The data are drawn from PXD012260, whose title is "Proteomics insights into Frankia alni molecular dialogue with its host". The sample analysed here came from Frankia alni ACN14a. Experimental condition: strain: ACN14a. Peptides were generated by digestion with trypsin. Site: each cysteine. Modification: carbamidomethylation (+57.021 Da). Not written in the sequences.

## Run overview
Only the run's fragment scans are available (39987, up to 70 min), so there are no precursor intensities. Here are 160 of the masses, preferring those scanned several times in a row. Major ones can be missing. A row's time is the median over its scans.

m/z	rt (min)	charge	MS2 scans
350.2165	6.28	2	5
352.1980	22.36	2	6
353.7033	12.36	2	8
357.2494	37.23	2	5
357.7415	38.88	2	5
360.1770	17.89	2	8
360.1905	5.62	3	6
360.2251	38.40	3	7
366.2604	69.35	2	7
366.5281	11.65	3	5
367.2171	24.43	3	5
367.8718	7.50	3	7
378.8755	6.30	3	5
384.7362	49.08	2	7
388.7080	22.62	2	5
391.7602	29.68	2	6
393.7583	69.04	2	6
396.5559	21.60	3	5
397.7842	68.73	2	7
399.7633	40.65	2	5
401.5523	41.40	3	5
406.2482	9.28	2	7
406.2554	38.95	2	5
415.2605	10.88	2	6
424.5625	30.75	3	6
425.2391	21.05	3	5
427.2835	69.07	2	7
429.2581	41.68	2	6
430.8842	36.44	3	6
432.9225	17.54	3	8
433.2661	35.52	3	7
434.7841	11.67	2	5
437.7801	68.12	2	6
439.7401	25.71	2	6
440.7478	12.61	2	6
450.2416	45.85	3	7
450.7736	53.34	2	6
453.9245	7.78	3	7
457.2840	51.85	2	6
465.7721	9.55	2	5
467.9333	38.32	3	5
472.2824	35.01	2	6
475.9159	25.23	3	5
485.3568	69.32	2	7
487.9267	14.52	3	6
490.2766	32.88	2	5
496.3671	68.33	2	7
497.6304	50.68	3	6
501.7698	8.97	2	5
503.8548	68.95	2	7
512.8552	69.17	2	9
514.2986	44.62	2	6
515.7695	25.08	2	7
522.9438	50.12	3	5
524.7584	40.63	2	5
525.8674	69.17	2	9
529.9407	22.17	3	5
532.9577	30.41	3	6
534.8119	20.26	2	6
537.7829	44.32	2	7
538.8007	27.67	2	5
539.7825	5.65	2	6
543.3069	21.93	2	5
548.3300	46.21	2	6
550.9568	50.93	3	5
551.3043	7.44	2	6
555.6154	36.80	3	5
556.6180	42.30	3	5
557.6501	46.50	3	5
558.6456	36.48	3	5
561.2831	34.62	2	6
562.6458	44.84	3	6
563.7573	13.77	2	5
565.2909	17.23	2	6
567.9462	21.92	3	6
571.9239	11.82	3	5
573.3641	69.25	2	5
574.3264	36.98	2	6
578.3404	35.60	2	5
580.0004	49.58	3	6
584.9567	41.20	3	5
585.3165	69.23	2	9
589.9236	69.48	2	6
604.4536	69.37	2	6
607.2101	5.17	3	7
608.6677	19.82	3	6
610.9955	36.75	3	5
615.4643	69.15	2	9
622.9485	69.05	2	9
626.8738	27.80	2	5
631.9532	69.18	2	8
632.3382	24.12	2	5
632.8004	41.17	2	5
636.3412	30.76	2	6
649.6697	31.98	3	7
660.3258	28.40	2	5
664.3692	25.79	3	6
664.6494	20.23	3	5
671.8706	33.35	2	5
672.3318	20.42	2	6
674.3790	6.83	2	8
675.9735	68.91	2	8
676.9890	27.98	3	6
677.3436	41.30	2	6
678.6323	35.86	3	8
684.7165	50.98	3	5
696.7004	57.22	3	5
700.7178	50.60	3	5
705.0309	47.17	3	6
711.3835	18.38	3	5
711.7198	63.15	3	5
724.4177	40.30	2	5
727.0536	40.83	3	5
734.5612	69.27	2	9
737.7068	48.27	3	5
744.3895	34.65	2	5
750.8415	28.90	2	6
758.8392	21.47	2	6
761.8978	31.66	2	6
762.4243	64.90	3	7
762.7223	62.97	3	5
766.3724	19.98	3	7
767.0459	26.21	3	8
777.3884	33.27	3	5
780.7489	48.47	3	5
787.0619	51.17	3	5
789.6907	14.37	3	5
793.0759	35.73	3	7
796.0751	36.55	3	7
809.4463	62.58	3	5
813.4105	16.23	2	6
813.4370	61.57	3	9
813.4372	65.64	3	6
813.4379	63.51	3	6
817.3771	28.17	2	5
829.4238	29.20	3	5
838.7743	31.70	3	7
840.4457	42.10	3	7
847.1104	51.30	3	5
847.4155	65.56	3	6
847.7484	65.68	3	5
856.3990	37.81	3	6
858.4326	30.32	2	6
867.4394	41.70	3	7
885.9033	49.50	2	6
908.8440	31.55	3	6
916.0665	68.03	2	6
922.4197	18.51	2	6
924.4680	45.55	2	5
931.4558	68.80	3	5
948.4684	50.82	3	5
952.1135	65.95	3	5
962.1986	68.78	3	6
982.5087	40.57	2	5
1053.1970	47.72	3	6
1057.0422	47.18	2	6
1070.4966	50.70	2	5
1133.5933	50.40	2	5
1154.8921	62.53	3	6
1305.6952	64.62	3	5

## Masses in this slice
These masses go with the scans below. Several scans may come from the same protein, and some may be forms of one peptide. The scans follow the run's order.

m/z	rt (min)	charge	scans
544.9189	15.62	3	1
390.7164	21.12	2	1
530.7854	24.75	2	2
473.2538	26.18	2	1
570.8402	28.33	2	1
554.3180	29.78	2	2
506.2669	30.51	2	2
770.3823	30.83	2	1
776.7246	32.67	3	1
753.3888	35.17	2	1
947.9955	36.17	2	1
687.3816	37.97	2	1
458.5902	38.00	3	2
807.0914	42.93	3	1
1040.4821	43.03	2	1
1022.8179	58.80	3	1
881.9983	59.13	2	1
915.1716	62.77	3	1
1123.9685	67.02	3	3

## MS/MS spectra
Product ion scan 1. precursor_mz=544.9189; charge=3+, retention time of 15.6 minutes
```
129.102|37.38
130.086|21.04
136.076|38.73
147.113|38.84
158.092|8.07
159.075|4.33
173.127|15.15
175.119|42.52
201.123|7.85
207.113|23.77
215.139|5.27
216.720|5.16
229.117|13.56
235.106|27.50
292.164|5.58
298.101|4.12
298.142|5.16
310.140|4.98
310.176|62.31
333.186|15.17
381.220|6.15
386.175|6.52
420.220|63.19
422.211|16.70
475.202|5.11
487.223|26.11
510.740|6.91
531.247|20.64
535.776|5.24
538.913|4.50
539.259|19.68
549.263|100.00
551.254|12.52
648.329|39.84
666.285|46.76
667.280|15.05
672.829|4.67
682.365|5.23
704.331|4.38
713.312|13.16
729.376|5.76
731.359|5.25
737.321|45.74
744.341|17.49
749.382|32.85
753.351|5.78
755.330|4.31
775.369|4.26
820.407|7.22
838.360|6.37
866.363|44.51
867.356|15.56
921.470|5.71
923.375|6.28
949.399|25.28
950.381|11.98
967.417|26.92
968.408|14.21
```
Putative IDs:
#1 EPGREDAETVESGTR 99%
Peak assignments: [(158.092, "y1-NH3+"), (159.075, "int. GT"), (173.127, "int. TV-CO"), (175.119, "y1+"), (201.123, "int. TV"), (229.117, "int. VE"), (333.186, "y3+"), (420.220, "y4+"), (422.211, "b4-H2O+"), (531.247, "y5-H2O+"), (538.913, "prec-H2O+++"), (549.263, "y5+"), (551.254, "b5-H2O+"), (648.329, "y6+"), (666.285, "b6-H2O+"), (731.359, "y7-H2O+"), (737.321, "b7-H2O+"), (749.382, "y7+"), (755.330, "b7+"), (866.363, "b8-H2O+"), (867.356, "b8-NH3+"), (967.417, "b9-H2O+")]

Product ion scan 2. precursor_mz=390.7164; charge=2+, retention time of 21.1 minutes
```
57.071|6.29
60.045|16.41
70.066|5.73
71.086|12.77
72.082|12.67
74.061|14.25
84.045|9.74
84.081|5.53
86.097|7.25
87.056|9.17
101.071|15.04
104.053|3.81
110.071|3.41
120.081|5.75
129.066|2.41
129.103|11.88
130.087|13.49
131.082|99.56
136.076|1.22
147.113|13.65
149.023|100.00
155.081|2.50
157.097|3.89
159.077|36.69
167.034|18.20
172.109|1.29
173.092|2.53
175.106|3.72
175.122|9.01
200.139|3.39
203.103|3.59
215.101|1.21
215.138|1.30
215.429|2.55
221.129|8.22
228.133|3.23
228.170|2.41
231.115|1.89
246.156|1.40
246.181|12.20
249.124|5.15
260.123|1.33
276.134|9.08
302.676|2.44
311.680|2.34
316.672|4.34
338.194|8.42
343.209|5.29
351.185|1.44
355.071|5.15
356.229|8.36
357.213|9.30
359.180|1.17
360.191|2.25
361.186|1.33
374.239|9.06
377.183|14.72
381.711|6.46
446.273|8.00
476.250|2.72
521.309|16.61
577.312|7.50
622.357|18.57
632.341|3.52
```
Putative IDs:
#1 SATFQVK 99%
Peak assignments: [(60.045, "a1+"), (72.082, "Imm-V"), (74.061, "Imm-T"), (84.045, "Imm-Q-NH3"), (84.081, "Imm-K-NH3"), (101.071, "Imm-Q"), (120.081, "Imm-F"), (129.103, "y1-H2O+"), (130.087, "y1-NH3+"), (131.082, "a2+"), (147.113, "y1+"), (155.081, "int. AT-H2O"), (159.077, "b2+"), (173.092, "int. AT"), (200.139, "int. QV-CO"), (221.129, "int. TF-CO"), (228.133, "int. QV"), (228.170, "y2-H2O+"), (231.115, "int. TF-H2O"), (246.181, "y2+"), (249.124, "int. TF"), (260.123, "b3+"), (276.134, "int. FQ"), (302.676, "y5-H2O++"), (311.680, "y5++"), (338.194, "y6-H2O++"), (356.229, "y3-H2O+"), (357.213, "y3-NH3+"), (374.239, "y3+"), (377.183, "int. TFQ"), (381.711, "prec-H2O++"), (476.250, "int. TFQV"), (521.309, "y4+"), (622.357, "y5+")]

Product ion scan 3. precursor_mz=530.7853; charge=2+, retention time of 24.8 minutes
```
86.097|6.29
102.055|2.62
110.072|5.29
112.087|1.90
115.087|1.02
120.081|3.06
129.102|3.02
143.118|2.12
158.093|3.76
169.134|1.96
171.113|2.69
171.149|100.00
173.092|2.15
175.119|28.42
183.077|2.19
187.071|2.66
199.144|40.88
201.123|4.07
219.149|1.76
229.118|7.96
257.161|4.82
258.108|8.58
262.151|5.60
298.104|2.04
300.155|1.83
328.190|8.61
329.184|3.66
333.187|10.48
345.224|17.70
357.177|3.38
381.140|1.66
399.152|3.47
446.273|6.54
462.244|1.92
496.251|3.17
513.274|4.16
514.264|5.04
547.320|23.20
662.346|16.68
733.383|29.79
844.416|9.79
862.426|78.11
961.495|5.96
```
Putative IDs:
#1 VVEADTLASR 99%
Peak assignments: [(86.097, "Imm-L/I"), (102.055, "Imm-E"), (112.087, "Imm-R-NH3"), (158.093, "y1-NH3+"), (171.149, "a2+"), (175.119, "y1+"), (187.071, "int. AD"), (199.144, "b2+"), (201.123, "int. VE-CO"), (229.118, "int. VE"), (262.151, "y2+"), (300.155, "int. VEA"), (328.190, "b3+"), (333.187, "y3+"), (446.273, "y4+"), (547.320, "y5+"), (662.346, "y6+"), (733.383, "y7+"), (844.416, "y8-H2O+"), (862.426, "y8+"), (961.495, "y9+")]

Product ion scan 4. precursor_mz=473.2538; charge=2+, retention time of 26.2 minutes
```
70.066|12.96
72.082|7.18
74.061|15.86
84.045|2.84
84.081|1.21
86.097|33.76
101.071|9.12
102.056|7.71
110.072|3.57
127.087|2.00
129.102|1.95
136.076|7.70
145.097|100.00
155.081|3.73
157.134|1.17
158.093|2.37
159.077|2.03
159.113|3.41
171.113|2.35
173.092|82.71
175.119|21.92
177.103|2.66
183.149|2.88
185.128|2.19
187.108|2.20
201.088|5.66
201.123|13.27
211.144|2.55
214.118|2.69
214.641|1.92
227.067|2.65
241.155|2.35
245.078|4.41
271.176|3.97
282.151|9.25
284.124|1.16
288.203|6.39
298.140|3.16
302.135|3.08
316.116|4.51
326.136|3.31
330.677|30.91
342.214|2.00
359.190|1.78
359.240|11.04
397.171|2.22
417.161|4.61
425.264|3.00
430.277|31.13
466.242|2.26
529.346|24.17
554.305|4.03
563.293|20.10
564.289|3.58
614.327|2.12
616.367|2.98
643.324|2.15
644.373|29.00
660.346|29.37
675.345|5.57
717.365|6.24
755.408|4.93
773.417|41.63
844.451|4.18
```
Putative IDs:
#1 TAEDVAALR 99%
Peak assignments: [(72.082, "Imm-V"), (74.061, "a1+"), (84.045, "Imm-E-H2O"), (86.097, "Imm-L/I"), (102.056, "Imm-E"), (145.097, "a2+"), (155.081, "b2-H2O+"), (157.134, "int. AL-CO"), (158.093, "y1-NH3+"), (171.113, "int. VA"), (173.092, "b2+"), (175.119, "y1+"), (185.128, "int. AL"), (201.088, "int. AE"), (227.067, "int. ED-H2O"), (245.078, "int. ED"), (271.176, "y2-NH3+"), (284.124, "b3-H2O+"), (288.203, "y2+"), (302.135, "b3+"), (316.116, "int. AED"), (342.214, "y3-NH3+"), (359.240, "y3+"), (417.161, "b4+"), (430.277, "y4+"), (529.346, "y5+"), (644.373, "y6+"), (755.408, "y7-H2O+"), (773.417, "y7+"), (844.451, "y8+")]

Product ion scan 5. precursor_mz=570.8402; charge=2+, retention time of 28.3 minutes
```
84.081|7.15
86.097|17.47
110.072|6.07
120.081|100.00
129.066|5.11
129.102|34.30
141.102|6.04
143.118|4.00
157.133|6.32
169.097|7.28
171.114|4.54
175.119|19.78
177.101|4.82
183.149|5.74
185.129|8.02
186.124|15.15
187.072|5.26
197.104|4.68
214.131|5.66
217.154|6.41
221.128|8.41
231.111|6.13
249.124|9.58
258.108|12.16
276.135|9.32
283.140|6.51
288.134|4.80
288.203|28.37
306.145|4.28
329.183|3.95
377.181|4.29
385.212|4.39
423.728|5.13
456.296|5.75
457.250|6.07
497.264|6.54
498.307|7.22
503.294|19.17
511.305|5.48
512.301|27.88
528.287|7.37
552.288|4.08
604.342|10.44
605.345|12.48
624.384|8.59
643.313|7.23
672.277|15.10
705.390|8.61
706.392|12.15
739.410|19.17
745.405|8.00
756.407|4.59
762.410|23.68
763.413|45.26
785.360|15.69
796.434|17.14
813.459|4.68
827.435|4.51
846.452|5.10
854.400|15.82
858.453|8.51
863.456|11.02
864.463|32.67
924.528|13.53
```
Putative IDs:
#1 GRPTVLDGKVV 99%
Peak assignments: [(84.081, "Imm-K-NH3"), (86.097, "Imm-L/I"), (197.104, "b2-NH3+"), (214.131, "b2+"), (217.154, "y2+"), (503.294, "b10-H2O++"), (511.305, "b5+"), (512.301, "b10++"), (624.384, "b6+"), (739.410, "b7+"), (796.434, "b8+"), (924.528, "b9+")]
Probably co-isolated: AGFTGTTTLNR (2+, m/z 569.79): b2+ 129.066, y1+ 175.119, b3+ 276.135, b4+ 377.181, y5+ 604.342, y6+ 705.390, y7+ 762.410, y8+ 863.456

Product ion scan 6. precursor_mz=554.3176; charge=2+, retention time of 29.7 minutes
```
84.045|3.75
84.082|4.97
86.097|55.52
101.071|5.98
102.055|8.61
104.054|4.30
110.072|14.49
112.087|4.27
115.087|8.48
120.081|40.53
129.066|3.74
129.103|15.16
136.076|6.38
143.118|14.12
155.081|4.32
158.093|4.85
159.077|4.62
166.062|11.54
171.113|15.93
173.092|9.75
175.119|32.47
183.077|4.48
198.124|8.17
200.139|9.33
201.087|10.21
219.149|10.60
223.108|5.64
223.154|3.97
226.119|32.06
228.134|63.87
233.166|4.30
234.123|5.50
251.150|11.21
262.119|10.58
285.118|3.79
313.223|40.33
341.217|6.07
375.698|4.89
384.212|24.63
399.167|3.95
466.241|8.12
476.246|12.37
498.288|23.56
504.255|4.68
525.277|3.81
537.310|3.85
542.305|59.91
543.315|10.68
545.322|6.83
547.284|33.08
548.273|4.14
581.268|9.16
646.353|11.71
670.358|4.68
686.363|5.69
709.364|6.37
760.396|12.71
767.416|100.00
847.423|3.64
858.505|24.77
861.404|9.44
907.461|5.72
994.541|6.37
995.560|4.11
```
Putative IDs:
#1 IGGLPQPAAQR 99%
Peak assignments: [(84.045, "Imm-Q-NH3"), (86.097, "Imm-L/I"), (101.071, "Imm-Q"), (112.087, "Imm-R-NH3"), (143.118, "a2+"), (158.093, "y1-NH3+"), (171.113, "b2+"), (175.119, "y1+"), (198.124, "int. PQ-CO"), (200.139, "a3+"), (226.119, "int. PQ"), (228.134, "b3+"), (313.223, "a4+"), (341.217, "b4+"), (375.698, "y7-NH3++"), (384.212, "y7++"), (525.277, "y5-NH3+"), (542.305, "y5+"), (646.353, "b7-NH3+"), (670.358, "y6+"), (767.416, "y7+"), (994.541, "y10+")]

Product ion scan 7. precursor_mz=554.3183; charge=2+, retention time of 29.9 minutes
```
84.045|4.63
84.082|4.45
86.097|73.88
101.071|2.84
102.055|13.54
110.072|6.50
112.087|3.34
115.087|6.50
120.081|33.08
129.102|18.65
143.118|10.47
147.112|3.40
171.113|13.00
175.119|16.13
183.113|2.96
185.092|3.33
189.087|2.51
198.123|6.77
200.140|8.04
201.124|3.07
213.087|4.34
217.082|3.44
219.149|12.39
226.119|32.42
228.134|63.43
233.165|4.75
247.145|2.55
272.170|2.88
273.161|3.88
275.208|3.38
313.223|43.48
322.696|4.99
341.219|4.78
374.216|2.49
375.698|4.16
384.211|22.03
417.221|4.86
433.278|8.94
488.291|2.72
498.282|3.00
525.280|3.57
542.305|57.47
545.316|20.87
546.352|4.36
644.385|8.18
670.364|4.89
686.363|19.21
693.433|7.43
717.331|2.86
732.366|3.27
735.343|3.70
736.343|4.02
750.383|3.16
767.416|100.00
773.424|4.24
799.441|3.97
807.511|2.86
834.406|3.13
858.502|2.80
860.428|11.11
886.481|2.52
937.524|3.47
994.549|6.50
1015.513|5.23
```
Same precursor as scan 6 and at about the same time. Recurring here: that scan's b3+, b4+, y1+, y5+, y6+, y7+, y7++ and y10+.
Putative IDs:
#1 IGGLPQPAAQR 99%
Peak assignments: [(84.045, "Imm-Q-NH3"), (86.097, "Imm-L/I"), (101.071, "Imm-Q"), (112.087, "Imm-R-NH3"), (143.118, "a2+"), (171.113, "b2+"), (175.119, "y1+"), (198.123, "int. PQ-CO"), (200.140, "a3+"), (226.119, "int. PQ"), (228.134, "b3+"), (313.223, "a4+"), (341.219, "b4+"), (374.216, "y3+"), (375.698, "y7-NH3++"), (384.211, "y7++"), (525.280, "y5-NH3+"), (542.305, "y5+"), (545.316, "prec-H2O++"), (670.364, "y6+"), (750.383, "y7-NH3+"), (767.416, "y7+"), (937.524, "y9+"), (994.549, "y10+")]

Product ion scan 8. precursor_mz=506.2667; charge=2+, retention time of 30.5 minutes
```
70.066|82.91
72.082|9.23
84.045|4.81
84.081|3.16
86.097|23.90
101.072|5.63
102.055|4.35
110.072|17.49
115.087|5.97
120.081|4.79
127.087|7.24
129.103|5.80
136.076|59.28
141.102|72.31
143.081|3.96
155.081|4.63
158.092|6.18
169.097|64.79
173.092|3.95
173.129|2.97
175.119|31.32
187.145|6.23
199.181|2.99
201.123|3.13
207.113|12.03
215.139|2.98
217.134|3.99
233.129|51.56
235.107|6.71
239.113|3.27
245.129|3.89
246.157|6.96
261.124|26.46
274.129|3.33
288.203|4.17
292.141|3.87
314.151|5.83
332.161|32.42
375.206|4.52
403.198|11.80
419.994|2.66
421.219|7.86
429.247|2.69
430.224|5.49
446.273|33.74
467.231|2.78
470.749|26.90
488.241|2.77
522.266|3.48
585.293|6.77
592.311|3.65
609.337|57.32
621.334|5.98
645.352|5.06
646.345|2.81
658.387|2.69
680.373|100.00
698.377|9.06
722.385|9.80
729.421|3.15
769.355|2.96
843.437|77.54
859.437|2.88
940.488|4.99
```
Putative IDs:
#1 APYAYGTLR 99%
Peak assignments: [(70.066, "Imm-P"), (86.097, "Imm-L/I"), (136.076, "Imm-Y"), (141.102, "a2+"), (158.092, "y1-NH3+"), (169.097, "b2+"), (175.119, "y1+"), (187.145, "int. TL-CO"), (207.113, "int. YA-CO"), (215.139, "int. TL"), (233.129, "int. PY-CO"), (235.107, "int. YA"), (261.124, "int. PY"), (288.203, "y2+"), (314.151, "b3-H2O+"), (332.161, "b3+"), (375.206, "a4+"), (403.198, "b4+"), (429.247, "y4-NH3+"), (446.273, "y4+"), (470.749, "y8++"), (592.311, "y5-NH3+"), (609.337, "y5+"), (680.373, "y6+"), (843.437, "y7+"), (940.488, "y8+")]

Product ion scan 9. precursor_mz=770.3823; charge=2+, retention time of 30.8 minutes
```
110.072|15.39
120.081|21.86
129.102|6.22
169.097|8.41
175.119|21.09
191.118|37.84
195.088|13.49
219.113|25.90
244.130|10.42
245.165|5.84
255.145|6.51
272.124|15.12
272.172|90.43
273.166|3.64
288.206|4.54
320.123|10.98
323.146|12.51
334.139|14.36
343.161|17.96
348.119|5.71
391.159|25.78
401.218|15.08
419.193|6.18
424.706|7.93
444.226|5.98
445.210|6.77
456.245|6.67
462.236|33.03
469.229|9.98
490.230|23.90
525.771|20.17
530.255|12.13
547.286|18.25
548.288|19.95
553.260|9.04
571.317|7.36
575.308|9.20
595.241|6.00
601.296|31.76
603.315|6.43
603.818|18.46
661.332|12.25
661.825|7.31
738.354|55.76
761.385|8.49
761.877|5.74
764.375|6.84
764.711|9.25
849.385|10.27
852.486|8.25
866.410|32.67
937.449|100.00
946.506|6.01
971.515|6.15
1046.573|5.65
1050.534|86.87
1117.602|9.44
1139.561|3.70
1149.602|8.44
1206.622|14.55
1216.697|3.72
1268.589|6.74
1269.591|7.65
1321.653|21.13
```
Putative IDs:
#1 AFDGVIAQHAEEPR 99%
Peak assignments: [(110.072, "Imm-H"), (120.081, "Imm-F"), (175.119, "y1+"), (191.118, "a2+"), (219.113, "b2+"), (255.145, "y2-NH3+"), (272.124, "int. DGV"), (272.172, "y2+"), (320.123, "int. FDG"), (334.139, "b3+"), (391.159, "b4+"), (401.218, "y3+"), (419.193, "int. FDGV"), (424.706, "y7-H2O++"), (462.236, "a5+"), (469.229, "y8++"), (490.230, "b5+"), (525.771, "y9++"), (530.255, "y4+"), (575.308, "y10++"), (601.296, "y5+"), (603.315, "b6+"), (603.818, "y11++"), (661.332, "y12++"), (738.354, "y6+"), (761.385, "prec-H2O++"), (761.877, "prec-NH3++"), (849.385, "y7-NH3+"), (866.410, "y7+"), (937.449, "y8+"), (1050.534, "y9+"), (1139.561, "b11+"), (1149.602, "y10+"), (1206.622, "y11+"), (1268.589, "b12+"), (1269.591, "b12+ iso1"), (1321.653, "y12+")]

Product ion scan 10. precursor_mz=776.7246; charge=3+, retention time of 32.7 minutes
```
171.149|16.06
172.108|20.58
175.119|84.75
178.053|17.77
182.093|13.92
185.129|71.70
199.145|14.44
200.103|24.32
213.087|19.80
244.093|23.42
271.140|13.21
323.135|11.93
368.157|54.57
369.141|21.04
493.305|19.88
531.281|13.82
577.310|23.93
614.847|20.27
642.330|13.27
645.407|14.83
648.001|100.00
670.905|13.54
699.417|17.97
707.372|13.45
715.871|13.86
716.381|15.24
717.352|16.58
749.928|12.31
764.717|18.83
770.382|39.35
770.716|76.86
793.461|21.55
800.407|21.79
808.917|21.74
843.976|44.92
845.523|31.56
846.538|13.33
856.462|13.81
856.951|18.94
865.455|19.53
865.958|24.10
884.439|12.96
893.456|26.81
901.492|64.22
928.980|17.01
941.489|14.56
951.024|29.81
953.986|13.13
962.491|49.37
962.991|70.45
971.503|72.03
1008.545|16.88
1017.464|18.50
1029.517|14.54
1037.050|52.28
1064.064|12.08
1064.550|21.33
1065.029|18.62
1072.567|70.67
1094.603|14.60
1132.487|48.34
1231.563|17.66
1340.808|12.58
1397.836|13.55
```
Putative IDs:
#1 QAADPDLWSDQDRAQVVTRR via the M+1 peak 90%
Peak assignments: [(171.149, "int. VV-CO"), (172.108, "a2+"), (175.119, "y1+"), (182.093, "b2-H2O+"), (199.145, "int. VV"), (200.103, "b2+"), (213.087, "int. DP"), (244.093, "int. DQ"), (271.140, "b3+"), (368.157, "b4-H2O+"), (369.141, "b4-NH3+"), (493.305, "y8++"), (614.847, "y10++"), (715.871, "y12++"), (770.382, "prec-H2O+++"), (770.716, "prec-NH3+++"), (800.407, "y13-NH3++"), (808.917, "y13++"), (856.462, "y14-H2O++"), (856.951, "y14-NH3++"), (865.455, "y14++"), (865.958, "y14++ iso1"), (962.491, "y16-H2O++"), (962.991, "y16-NH3++"), (971.503, "y16++")]

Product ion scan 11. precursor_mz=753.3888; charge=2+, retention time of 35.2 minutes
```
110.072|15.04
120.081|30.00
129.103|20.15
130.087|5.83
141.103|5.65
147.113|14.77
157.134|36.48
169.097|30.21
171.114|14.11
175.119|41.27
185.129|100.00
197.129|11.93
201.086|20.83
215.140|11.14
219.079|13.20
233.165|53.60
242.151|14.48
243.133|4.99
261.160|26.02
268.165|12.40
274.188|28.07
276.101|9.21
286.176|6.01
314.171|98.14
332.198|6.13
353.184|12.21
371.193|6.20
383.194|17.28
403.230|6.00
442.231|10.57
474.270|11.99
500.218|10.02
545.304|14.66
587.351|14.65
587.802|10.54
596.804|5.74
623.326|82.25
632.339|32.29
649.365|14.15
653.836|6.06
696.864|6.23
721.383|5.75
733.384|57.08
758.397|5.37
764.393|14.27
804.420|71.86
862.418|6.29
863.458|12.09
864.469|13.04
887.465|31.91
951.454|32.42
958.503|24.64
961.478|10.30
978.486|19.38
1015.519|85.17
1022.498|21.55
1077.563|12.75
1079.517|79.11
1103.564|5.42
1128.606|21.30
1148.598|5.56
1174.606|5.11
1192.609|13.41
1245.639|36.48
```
Putative IDs:
#1 LAELGAM(+15.99)ATSAAEVR 99%
Peak assignments: [(157.134, "a2+"), (171.114, "int. LG"), (175.119, "y1+"), (185.129, "b2+"), (201.086, "int. AE"), (215.140, "int. EL-CO"), (219.079, "int. AM(+15.99)"), (242.151, "int. LGA"), (243.133, "int. EL"), (274.188, "y2+"), (276.101, "int. GAM(+15.99)"), (286.176, "a3+"), (314.171, "b3+"), (371.193, "int. AELG"), (403.230, "y3+"), (474.270, "y4+"), (545.304, "y5+"), (587.802, "y12-H2O++"), (596.804, "y12++"), (632.339, "y6+"), (721.383, "prec-CH4SO++"), (733.384, "y7+"), (804.420, "y8+"), (887.465, "y9-CH4SO+"), (951.454, "y9+"), (958.503, "y10-CH4SO+"), (1015.519, "y11-CH4SO+"), (1022.498, "y10+"), (1079.517, "y11+"), (1128.606, "y12-CH4SO+"), (1192.609, "y12+")]

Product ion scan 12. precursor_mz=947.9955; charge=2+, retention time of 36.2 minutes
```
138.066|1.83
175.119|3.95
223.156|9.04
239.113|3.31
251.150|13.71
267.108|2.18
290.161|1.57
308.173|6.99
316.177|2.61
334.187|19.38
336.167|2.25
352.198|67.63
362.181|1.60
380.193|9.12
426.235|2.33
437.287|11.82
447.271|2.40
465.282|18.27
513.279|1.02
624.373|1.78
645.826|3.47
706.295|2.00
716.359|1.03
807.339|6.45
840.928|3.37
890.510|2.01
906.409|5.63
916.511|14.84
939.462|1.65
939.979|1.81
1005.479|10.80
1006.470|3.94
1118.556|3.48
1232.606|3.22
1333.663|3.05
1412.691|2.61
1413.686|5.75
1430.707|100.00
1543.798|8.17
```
Putative IDs:
#1 ITHLPTNIVVTCQNER 99%
Peak assignments: [(175.119, "y1+"), (223.156, "int. HL-CO"), (239.113, "int. TH"), (251.150, "int. HL"), (334.187, "b3-H2O+"), (352.198, "b3+"), (426.235, "int. LPTN"), (437.287, "a4+"), (447.271, "b4-H2O+"), (465.282, "b4+"), (624.373, "int. PTNIVV"), (706.295, "y5+"), (807.339, "y6+"), (840.928, "y14++"), (890.510, "b8+"), (906.409, "y7+"), (1005.479, "y8+"), (1118.556, "y9+"), (1232.606, "y10+"), (1333.663, "y11+"), (1412.691, "y12-H2O+"), (1413.686, "y12-NH3+"), (1430.707, "y12+"), (1543.798, "y13+")]

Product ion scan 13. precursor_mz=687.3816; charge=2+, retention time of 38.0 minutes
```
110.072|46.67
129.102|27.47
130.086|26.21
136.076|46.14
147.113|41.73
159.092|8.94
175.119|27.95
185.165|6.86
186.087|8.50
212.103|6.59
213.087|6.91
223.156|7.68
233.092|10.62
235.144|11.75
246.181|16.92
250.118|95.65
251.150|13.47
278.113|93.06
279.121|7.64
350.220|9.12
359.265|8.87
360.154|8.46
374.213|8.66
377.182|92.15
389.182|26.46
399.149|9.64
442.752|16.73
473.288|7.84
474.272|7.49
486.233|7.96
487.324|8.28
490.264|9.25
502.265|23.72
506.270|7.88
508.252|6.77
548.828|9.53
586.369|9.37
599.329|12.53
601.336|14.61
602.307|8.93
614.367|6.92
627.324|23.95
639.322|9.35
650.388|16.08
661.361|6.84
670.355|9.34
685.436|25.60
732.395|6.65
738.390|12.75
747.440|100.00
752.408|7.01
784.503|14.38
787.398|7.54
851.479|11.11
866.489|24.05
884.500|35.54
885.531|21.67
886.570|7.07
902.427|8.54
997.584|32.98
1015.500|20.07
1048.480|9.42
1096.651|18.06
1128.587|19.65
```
Putative IDs:
#1 NYVLHPYQLVK 99%
Peak assignments: [(110.072, "Imm-H"), (129.102, "y1-H2O+"), (130.086, "y1-NH3+"), (136.076, "Imm-Y"), (147.113, "y1+"), (223.156, "int. LH-CO"), (246.181, "y2+"), (250.118, "a2+"), (251.150, "int. LH"), (278.113, "b2+"), (350.220, "int. VLH"), (359.265, "y3+"), (360.154, "b3-NH3+"), (377.182, "b3+"), (389.182, "int. PYQ"), (442.752, "y7++"), (487.324, "y4+"), (490.264, "b4+"), (502.265, "int. PYQL"), (508.252, "b8++"), (548.828, "y9++"), (599.329, "a5+"), (601.336, "int. PYQLV"), (627.324, "b5+"), (650.388, "y5+"), (747.440, "y6+"), (884.500, "y7+"), (997.584, "y8+"), (1015.500, "b8+"), (1096.651, "y9+"), (1128.587, "b9+")]

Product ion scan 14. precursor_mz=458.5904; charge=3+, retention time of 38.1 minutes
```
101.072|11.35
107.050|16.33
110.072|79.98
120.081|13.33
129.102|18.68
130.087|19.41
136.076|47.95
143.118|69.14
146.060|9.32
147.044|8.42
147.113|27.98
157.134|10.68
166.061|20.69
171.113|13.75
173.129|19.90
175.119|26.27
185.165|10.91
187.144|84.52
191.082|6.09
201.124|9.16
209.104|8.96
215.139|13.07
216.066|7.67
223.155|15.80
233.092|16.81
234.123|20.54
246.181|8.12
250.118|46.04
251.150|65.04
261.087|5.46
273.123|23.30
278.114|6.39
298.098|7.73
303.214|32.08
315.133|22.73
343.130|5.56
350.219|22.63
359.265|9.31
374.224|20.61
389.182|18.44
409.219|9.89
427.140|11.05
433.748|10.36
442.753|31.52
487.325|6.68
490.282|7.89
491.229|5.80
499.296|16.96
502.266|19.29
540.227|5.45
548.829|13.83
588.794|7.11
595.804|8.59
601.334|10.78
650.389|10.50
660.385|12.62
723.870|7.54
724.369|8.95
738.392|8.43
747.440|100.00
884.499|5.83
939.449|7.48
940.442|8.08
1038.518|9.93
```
The same neutral mass as scan 13, in a different charge state and at about the same time. Recurring here: scan 13's y2+, y3+, y4+, y5+, y6+, y7+, y7++ and y9++.
Putative IDs:
#1 NYVLHPYQLVK 99%
Peak assignments: [(101.072, "Imm-Q"), (110.072, "Imm-H"), (129.102, "y1-H2O+"), (130.087, "y1-NH3+"), (136.076, "Imm-Y"), (147.113, "y1+"), (246.181, "y2+"), (250.118, "a2+"), (261.087, "b2-NH3+"), (278.114, "b2+"), (350.219, "int. VLH"), (359.265, "y3+"), (374.224, "y6++"), (389.182, "int. PYQ"), (442.753, "y7++"), (487.325, "y4+"), (499.296, "y8++"), (502.266, "int. PYQL"), (548.829, "y9++"), (601.334, "int. PYQLV"), (650.389, "y5+"), (747.440, "y6+"), (884.499, "y7+")]

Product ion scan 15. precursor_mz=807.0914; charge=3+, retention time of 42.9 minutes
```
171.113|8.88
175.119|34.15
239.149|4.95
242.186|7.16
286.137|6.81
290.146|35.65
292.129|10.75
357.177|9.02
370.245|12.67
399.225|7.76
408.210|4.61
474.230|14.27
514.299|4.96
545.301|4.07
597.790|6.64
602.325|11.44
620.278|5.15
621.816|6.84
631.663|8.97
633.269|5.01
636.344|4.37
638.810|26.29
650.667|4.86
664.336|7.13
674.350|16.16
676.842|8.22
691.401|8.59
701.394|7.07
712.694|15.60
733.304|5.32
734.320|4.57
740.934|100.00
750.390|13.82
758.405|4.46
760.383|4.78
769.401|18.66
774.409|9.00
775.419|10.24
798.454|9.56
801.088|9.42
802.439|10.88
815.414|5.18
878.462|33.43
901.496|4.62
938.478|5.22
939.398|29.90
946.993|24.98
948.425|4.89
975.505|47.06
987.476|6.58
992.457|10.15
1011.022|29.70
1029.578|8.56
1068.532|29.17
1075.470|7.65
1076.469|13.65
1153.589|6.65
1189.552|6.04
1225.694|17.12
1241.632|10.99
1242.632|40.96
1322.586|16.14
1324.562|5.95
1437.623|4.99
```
Putative IDs:
#1 LGLDAGHCDVRPVGAVTVGLAGER 99%
Peak assignments: [(171.113, "b2+"), (175.119, "y1+"), (286.137, "int. GLD"), (357.177, "int. GLDA"), (399.225, "b4+"), (545.301, "y5+"), (597.790, "b11++"), (602.325, "y6+"), (636.344, "a7+"), (664.336, "b7+"), (691.401, "y14++"), (701.394, "y7+"), (712.694, "y21+++"), (740.934, "y15++"), (750.390, "y22+++"), (798.454, "y16++"), (801.088, "prec-H2O+++"), (802.439, "y8+"), (878.462, "y17++"), (938.478, "y18-NH3++"), (939.398, "b9+"), (946.993, "y18++"), (975.505, "y19++"), (1011.022, "y20++"), (1029.578, "y11+"), (1068.532, "y21++"), (1153.589, "y23++"), (1225.694, "y13+")]

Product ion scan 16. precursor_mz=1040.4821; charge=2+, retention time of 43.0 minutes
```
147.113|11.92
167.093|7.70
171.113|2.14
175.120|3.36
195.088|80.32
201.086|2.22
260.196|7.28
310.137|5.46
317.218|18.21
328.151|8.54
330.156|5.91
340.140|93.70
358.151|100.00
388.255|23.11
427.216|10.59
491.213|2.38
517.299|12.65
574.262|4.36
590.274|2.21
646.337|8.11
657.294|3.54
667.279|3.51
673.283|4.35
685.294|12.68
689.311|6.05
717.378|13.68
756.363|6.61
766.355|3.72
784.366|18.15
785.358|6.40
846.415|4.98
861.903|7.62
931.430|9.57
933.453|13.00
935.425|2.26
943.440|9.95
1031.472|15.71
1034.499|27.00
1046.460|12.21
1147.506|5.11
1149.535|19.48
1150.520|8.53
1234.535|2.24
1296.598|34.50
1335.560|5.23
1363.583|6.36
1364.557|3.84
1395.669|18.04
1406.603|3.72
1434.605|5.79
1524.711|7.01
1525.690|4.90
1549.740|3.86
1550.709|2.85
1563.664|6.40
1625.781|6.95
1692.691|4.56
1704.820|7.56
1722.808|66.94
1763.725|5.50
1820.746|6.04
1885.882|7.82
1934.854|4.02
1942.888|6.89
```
Putative IDs:
#1 HGYPTEVFDTSEAEEAGLK 99%
Peak assignments: [(147.113, "y1+"), (167.093, "a2+"), (171.113, "int. GL"), (195.088, "b2+"), (201.086, "int. EA"), (260.196, "y2+"), (310.137, "int. PTE-H2O"), (317.218, "y3+"), (328.151, "int. PTE"), (330.156, "a3+"), (340.140, "b3-H2O+"), (358.151, "b3+"), (388.255, "y4+"), (427.216, "int. PTEV"), (491.213, "int. YPTE"), (517.299, "y5+"), (574.262, "b10++"), (646.337, "y6+"), (667.279, "b6-H2O+"), (673.283, "b12-H2O++"), (685.294, "b6+"), (689.311, "int. PTEVFD"), (717.378, "y7+"), (756.363, "a7+"), (766.355, "b7-H2O+"), (784.366, "b7+"), (846.415, "y8+"), (861.903, "y16++"), (931.430, "b8+"), (933.453, "y9+"), (943.440, "y17++"), (1031.472, "prec-H2O++"), (1034.499, "y10+"), (1046.460, "b9+"), (1147.506, "b10+"), (1149.535, "y11+"), (1234.535, "b11+"), (1296.598, "y12+"), (1363.583, "b12+"), (1395.669, "y13+"), (1434.605, "b13+"), (1524.711, "y14+"), (1563.664, "b14+"), (1692.691, "b15+"), (1704.820, "y16-H2O+"), (1722.808, "y16+"), (1763.725, "b16+"), (1820.746, "b17+"), (1885.882, "y17+"), (1942.888, "y18+")]

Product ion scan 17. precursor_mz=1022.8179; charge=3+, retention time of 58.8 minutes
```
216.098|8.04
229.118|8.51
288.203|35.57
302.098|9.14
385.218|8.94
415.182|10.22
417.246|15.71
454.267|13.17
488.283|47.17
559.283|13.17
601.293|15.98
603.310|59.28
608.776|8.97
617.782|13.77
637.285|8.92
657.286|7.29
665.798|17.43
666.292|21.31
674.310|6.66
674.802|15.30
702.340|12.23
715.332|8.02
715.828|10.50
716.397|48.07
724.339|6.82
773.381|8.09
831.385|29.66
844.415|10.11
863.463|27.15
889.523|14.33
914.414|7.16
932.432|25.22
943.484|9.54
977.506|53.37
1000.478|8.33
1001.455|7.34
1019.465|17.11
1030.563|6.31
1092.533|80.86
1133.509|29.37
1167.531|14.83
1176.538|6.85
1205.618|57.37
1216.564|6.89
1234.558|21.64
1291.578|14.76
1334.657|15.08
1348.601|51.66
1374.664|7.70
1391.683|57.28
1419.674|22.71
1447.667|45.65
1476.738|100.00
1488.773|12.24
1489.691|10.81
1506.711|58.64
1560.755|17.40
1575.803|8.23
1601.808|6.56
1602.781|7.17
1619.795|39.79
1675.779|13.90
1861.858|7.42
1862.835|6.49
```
Putative IDs:
#1 DLRTDTETSNTGGVLDGELDNFIDAEIR 99%
Peak assignments: [(216.098, "int. NT"), (229.118, "b2+"), (288.203, "y2+"), (302.098, "int. DGE"), (385.218, "b3+"), (415.182, "int. LDGE"), (417.246, "y3+"), (488.283, "y4+"), (601.293, "b5+"), (603.310, "y5+"), (608.776, "b11-H2O++"), (617.782, "b11++"), (637.285, "b12-H2O++"), (665.798, "b13-H2O++"), (666.292, "b13-NH3++"), (674.802, "b13++"), (702.340, "b6+"), (715.332, "b14-H2O++"), (715.828, "b14-NH3++"), (716.397, "y6+"), (724.339, "b14++"), (831.385, "b7+"), (863.463, "y7+"), (914.414, "b8-H2O+"), (932.432, "b8+"), (977.506, "y8+"), (1001.455, "b9-H2O+"), (1019.465, "b9+"), (1092.533, "y9+"), (1133.509, "b10+"), (1167.531, "b22-NH3++"), (1205.618, "y10+"), (1234.558, "b11+"), (1291.578, "b12+"), (1334.657, "y11+"), (1348.601, "b13+"), (1374.664, "y12-NH3+"), (1391.683, "y12+"), (1419.674, "y26++"), (1447.667, "b14+"), (1489.691, "y13-NH3+"), (1506.711, "y13+"), (1560.755, "b15+"), (1602.781, "y14-NH3+"), (1619.795, "y14+"), (1675.779, "b16+"), (1861.858, "b18+")]

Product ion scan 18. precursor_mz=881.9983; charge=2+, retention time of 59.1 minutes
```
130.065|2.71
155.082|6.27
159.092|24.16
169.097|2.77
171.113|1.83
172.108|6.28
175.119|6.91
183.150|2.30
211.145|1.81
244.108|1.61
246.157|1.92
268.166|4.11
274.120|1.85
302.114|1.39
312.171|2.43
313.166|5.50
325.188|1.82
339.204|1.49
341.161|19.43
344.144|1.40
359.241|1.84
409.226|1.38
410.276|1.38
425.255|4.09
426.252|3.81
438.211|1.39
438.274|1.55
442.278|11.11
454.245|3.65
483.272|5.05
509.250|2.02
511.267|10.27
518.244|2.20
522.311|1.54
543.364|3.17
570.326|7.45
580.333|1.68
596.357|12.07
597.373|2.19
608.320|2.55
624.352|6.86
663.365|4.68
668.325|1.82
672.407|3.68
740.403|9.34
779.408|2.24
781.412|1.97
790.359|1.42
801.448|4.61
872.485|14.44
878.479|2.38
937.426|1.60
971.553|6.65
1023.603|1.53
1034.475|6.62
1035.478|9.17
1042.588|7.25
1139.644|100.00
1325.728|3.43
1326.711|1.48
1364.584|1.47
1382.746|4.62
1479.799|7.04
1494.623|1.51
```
Putative IDs:
#1 LGLPGWPAVAEEAIIAR 99%
Peak assignments: [(155.082, "int. PG"), (159.092, "Imm-W"), (169.097, "int. PA"), (171.113, "b2+"), (175.119, "y1+"), (183.150, "int. LP-CO"), (211.145, "int. LP"), (244.108, "int. GW"), (246.157, "y2+"), (268.166, "int. GLP"), (325.188, "int. GLPG"), (339.204, "int. PAVA"), (341.161, "int. PGW"), (359.241, "y3+"), (410.276, "a5+"), (438.274, "b5+"), (454.245, "int. LPGW"), (509.250, "int. PGWPA"), (543.364, "y5+"), (570.326, "y11++"), (596.357, "a6+"), (608.320, "int. PGWPAV"), (624.352, "b6+"), (663.365, "y12++"), (672.407, "y6+"), (740.403, "y14++"), (801.448, "y7+"), (872.485, "y8+"), (971.553, "y9+"), (1042.588, "y10+"), (1139.644, "y11+"), (1325.728, "y12+"), (1382.746, "y13+"), (1479.799, "y14+")]

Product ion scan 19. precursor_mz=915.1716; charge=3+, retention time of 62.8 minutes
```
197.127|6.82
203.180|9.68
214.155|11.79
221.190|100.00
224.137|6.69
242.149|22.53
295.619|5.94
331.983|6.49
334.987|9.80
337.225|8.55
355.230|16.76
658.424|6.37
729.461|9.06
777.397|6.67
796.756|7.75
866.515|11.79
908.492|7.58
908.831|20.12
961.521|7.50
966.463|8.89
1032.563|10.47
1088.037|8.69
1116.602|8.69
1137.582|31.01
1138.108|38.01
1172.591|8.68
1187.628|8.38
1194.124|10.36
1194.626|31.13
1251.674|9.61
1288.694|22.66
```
Putative IDs: unidentified

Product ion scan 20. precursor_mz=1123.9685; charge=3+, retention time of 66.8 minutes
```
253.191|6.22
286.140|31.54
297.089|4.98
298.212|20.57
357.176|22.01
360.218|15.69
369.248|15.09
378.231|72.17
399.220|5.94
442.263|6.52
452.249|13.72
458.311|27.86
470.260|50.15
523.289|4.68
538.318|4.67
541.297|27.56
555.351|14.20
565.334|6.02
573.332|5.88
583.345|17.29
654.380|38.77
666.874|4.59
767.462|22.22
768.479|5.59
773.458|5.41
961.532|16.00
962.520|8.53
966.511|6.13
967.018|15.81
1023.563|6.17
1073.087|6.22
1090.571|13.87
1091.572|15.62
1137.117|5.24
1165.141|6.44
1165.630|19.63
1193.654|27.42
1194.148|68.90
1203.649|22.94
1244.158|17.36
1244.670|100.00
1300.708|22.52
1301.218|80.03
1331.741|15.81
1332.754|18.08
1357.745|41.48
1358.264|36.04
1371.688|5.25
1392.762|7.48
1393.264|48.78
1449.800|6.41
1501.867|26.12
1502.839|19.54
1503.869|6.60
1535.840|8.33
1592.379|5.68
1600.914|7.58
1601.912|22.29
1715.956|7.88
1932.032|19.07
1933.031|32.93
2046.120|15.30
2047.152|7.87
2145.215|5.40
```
Putative IDs: none found
Part of the spectrum fits: AILGDIAILTGGQVISEDVGLKLESTSLDLLGR (3+, m/z 1122.97): b3+ 298.212, y4+ 458.311, b5+ 470.260, y5+ 573.332, b6+ 583.345, b7+ 654.380, b8+ 767.462, y9+ 961.532, y10+ 1090.571, y14+ 1501.867, y16+ 1715.956, y18+ 1932.032

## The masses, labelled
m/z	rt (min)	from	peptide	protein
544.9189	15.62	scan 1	EPGREDAETVESGTR	pyrC
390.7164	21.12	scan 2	SATFQVK	prfB
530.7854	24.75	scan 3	VVEADTLASR	pyrC
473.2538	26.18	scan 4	TAEDVAALR	pyrC
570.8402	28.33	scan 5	GRPTVLDGKVV	pyrC
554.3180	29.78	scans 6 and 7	IGGLPQPAAQR	pyrC
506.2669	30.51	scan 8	APYAYGTLR	prfB
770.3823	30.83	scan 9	AFDGVIAQHAEEPR	pyrC
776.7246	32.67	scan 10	QAADPDLWSDQDRAQVVTRR via the M+1 peak	prfB
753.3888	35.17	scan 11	LAELGAM(+15.99)ATSAAEVR	pyrC
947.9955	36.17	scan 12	ITHLPTNIVVTCQNER	prfB
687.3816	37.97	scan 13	NYVLHPYQLVK	prfB
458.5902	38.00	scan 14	NYVLHPYQLVK	prfB
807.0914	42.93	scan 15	LGLDAGHCDVRPVGAVTVGLAGER	pyrC
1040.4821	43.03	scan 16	HGYPTEVFDTSEAEEAGLK	prfB
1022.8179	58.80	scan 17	DLRTDTETSNTGGVLDGELDNFIDAEIR	prfB
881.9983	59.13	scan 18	LGLPGWPAVAEEAIIAR	pyrC
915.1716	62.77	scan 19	not assigned	-
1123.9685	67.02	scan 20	not assigned	-

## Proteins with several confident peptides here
- Scans 1, 3, 4, 5, 6, 7, 9, 11, 15 and 18: 9 peptides of Dihydroorotase (pyrC, Q0RF78). These scans cover residues 65-79, 111-149, 173-186, 202-218, 285-293, 363-373, 395-404 and 426-436 of its 436 residues.
- Scans 2, 8, 10, 12, 13, 14, 16 and 17: 7 peptides of Peptide chain release factor 2 (prfB, Q0RR11). These scans cover residues 41-60, 156-190, 260-275 and 322-360 of its 369 residues.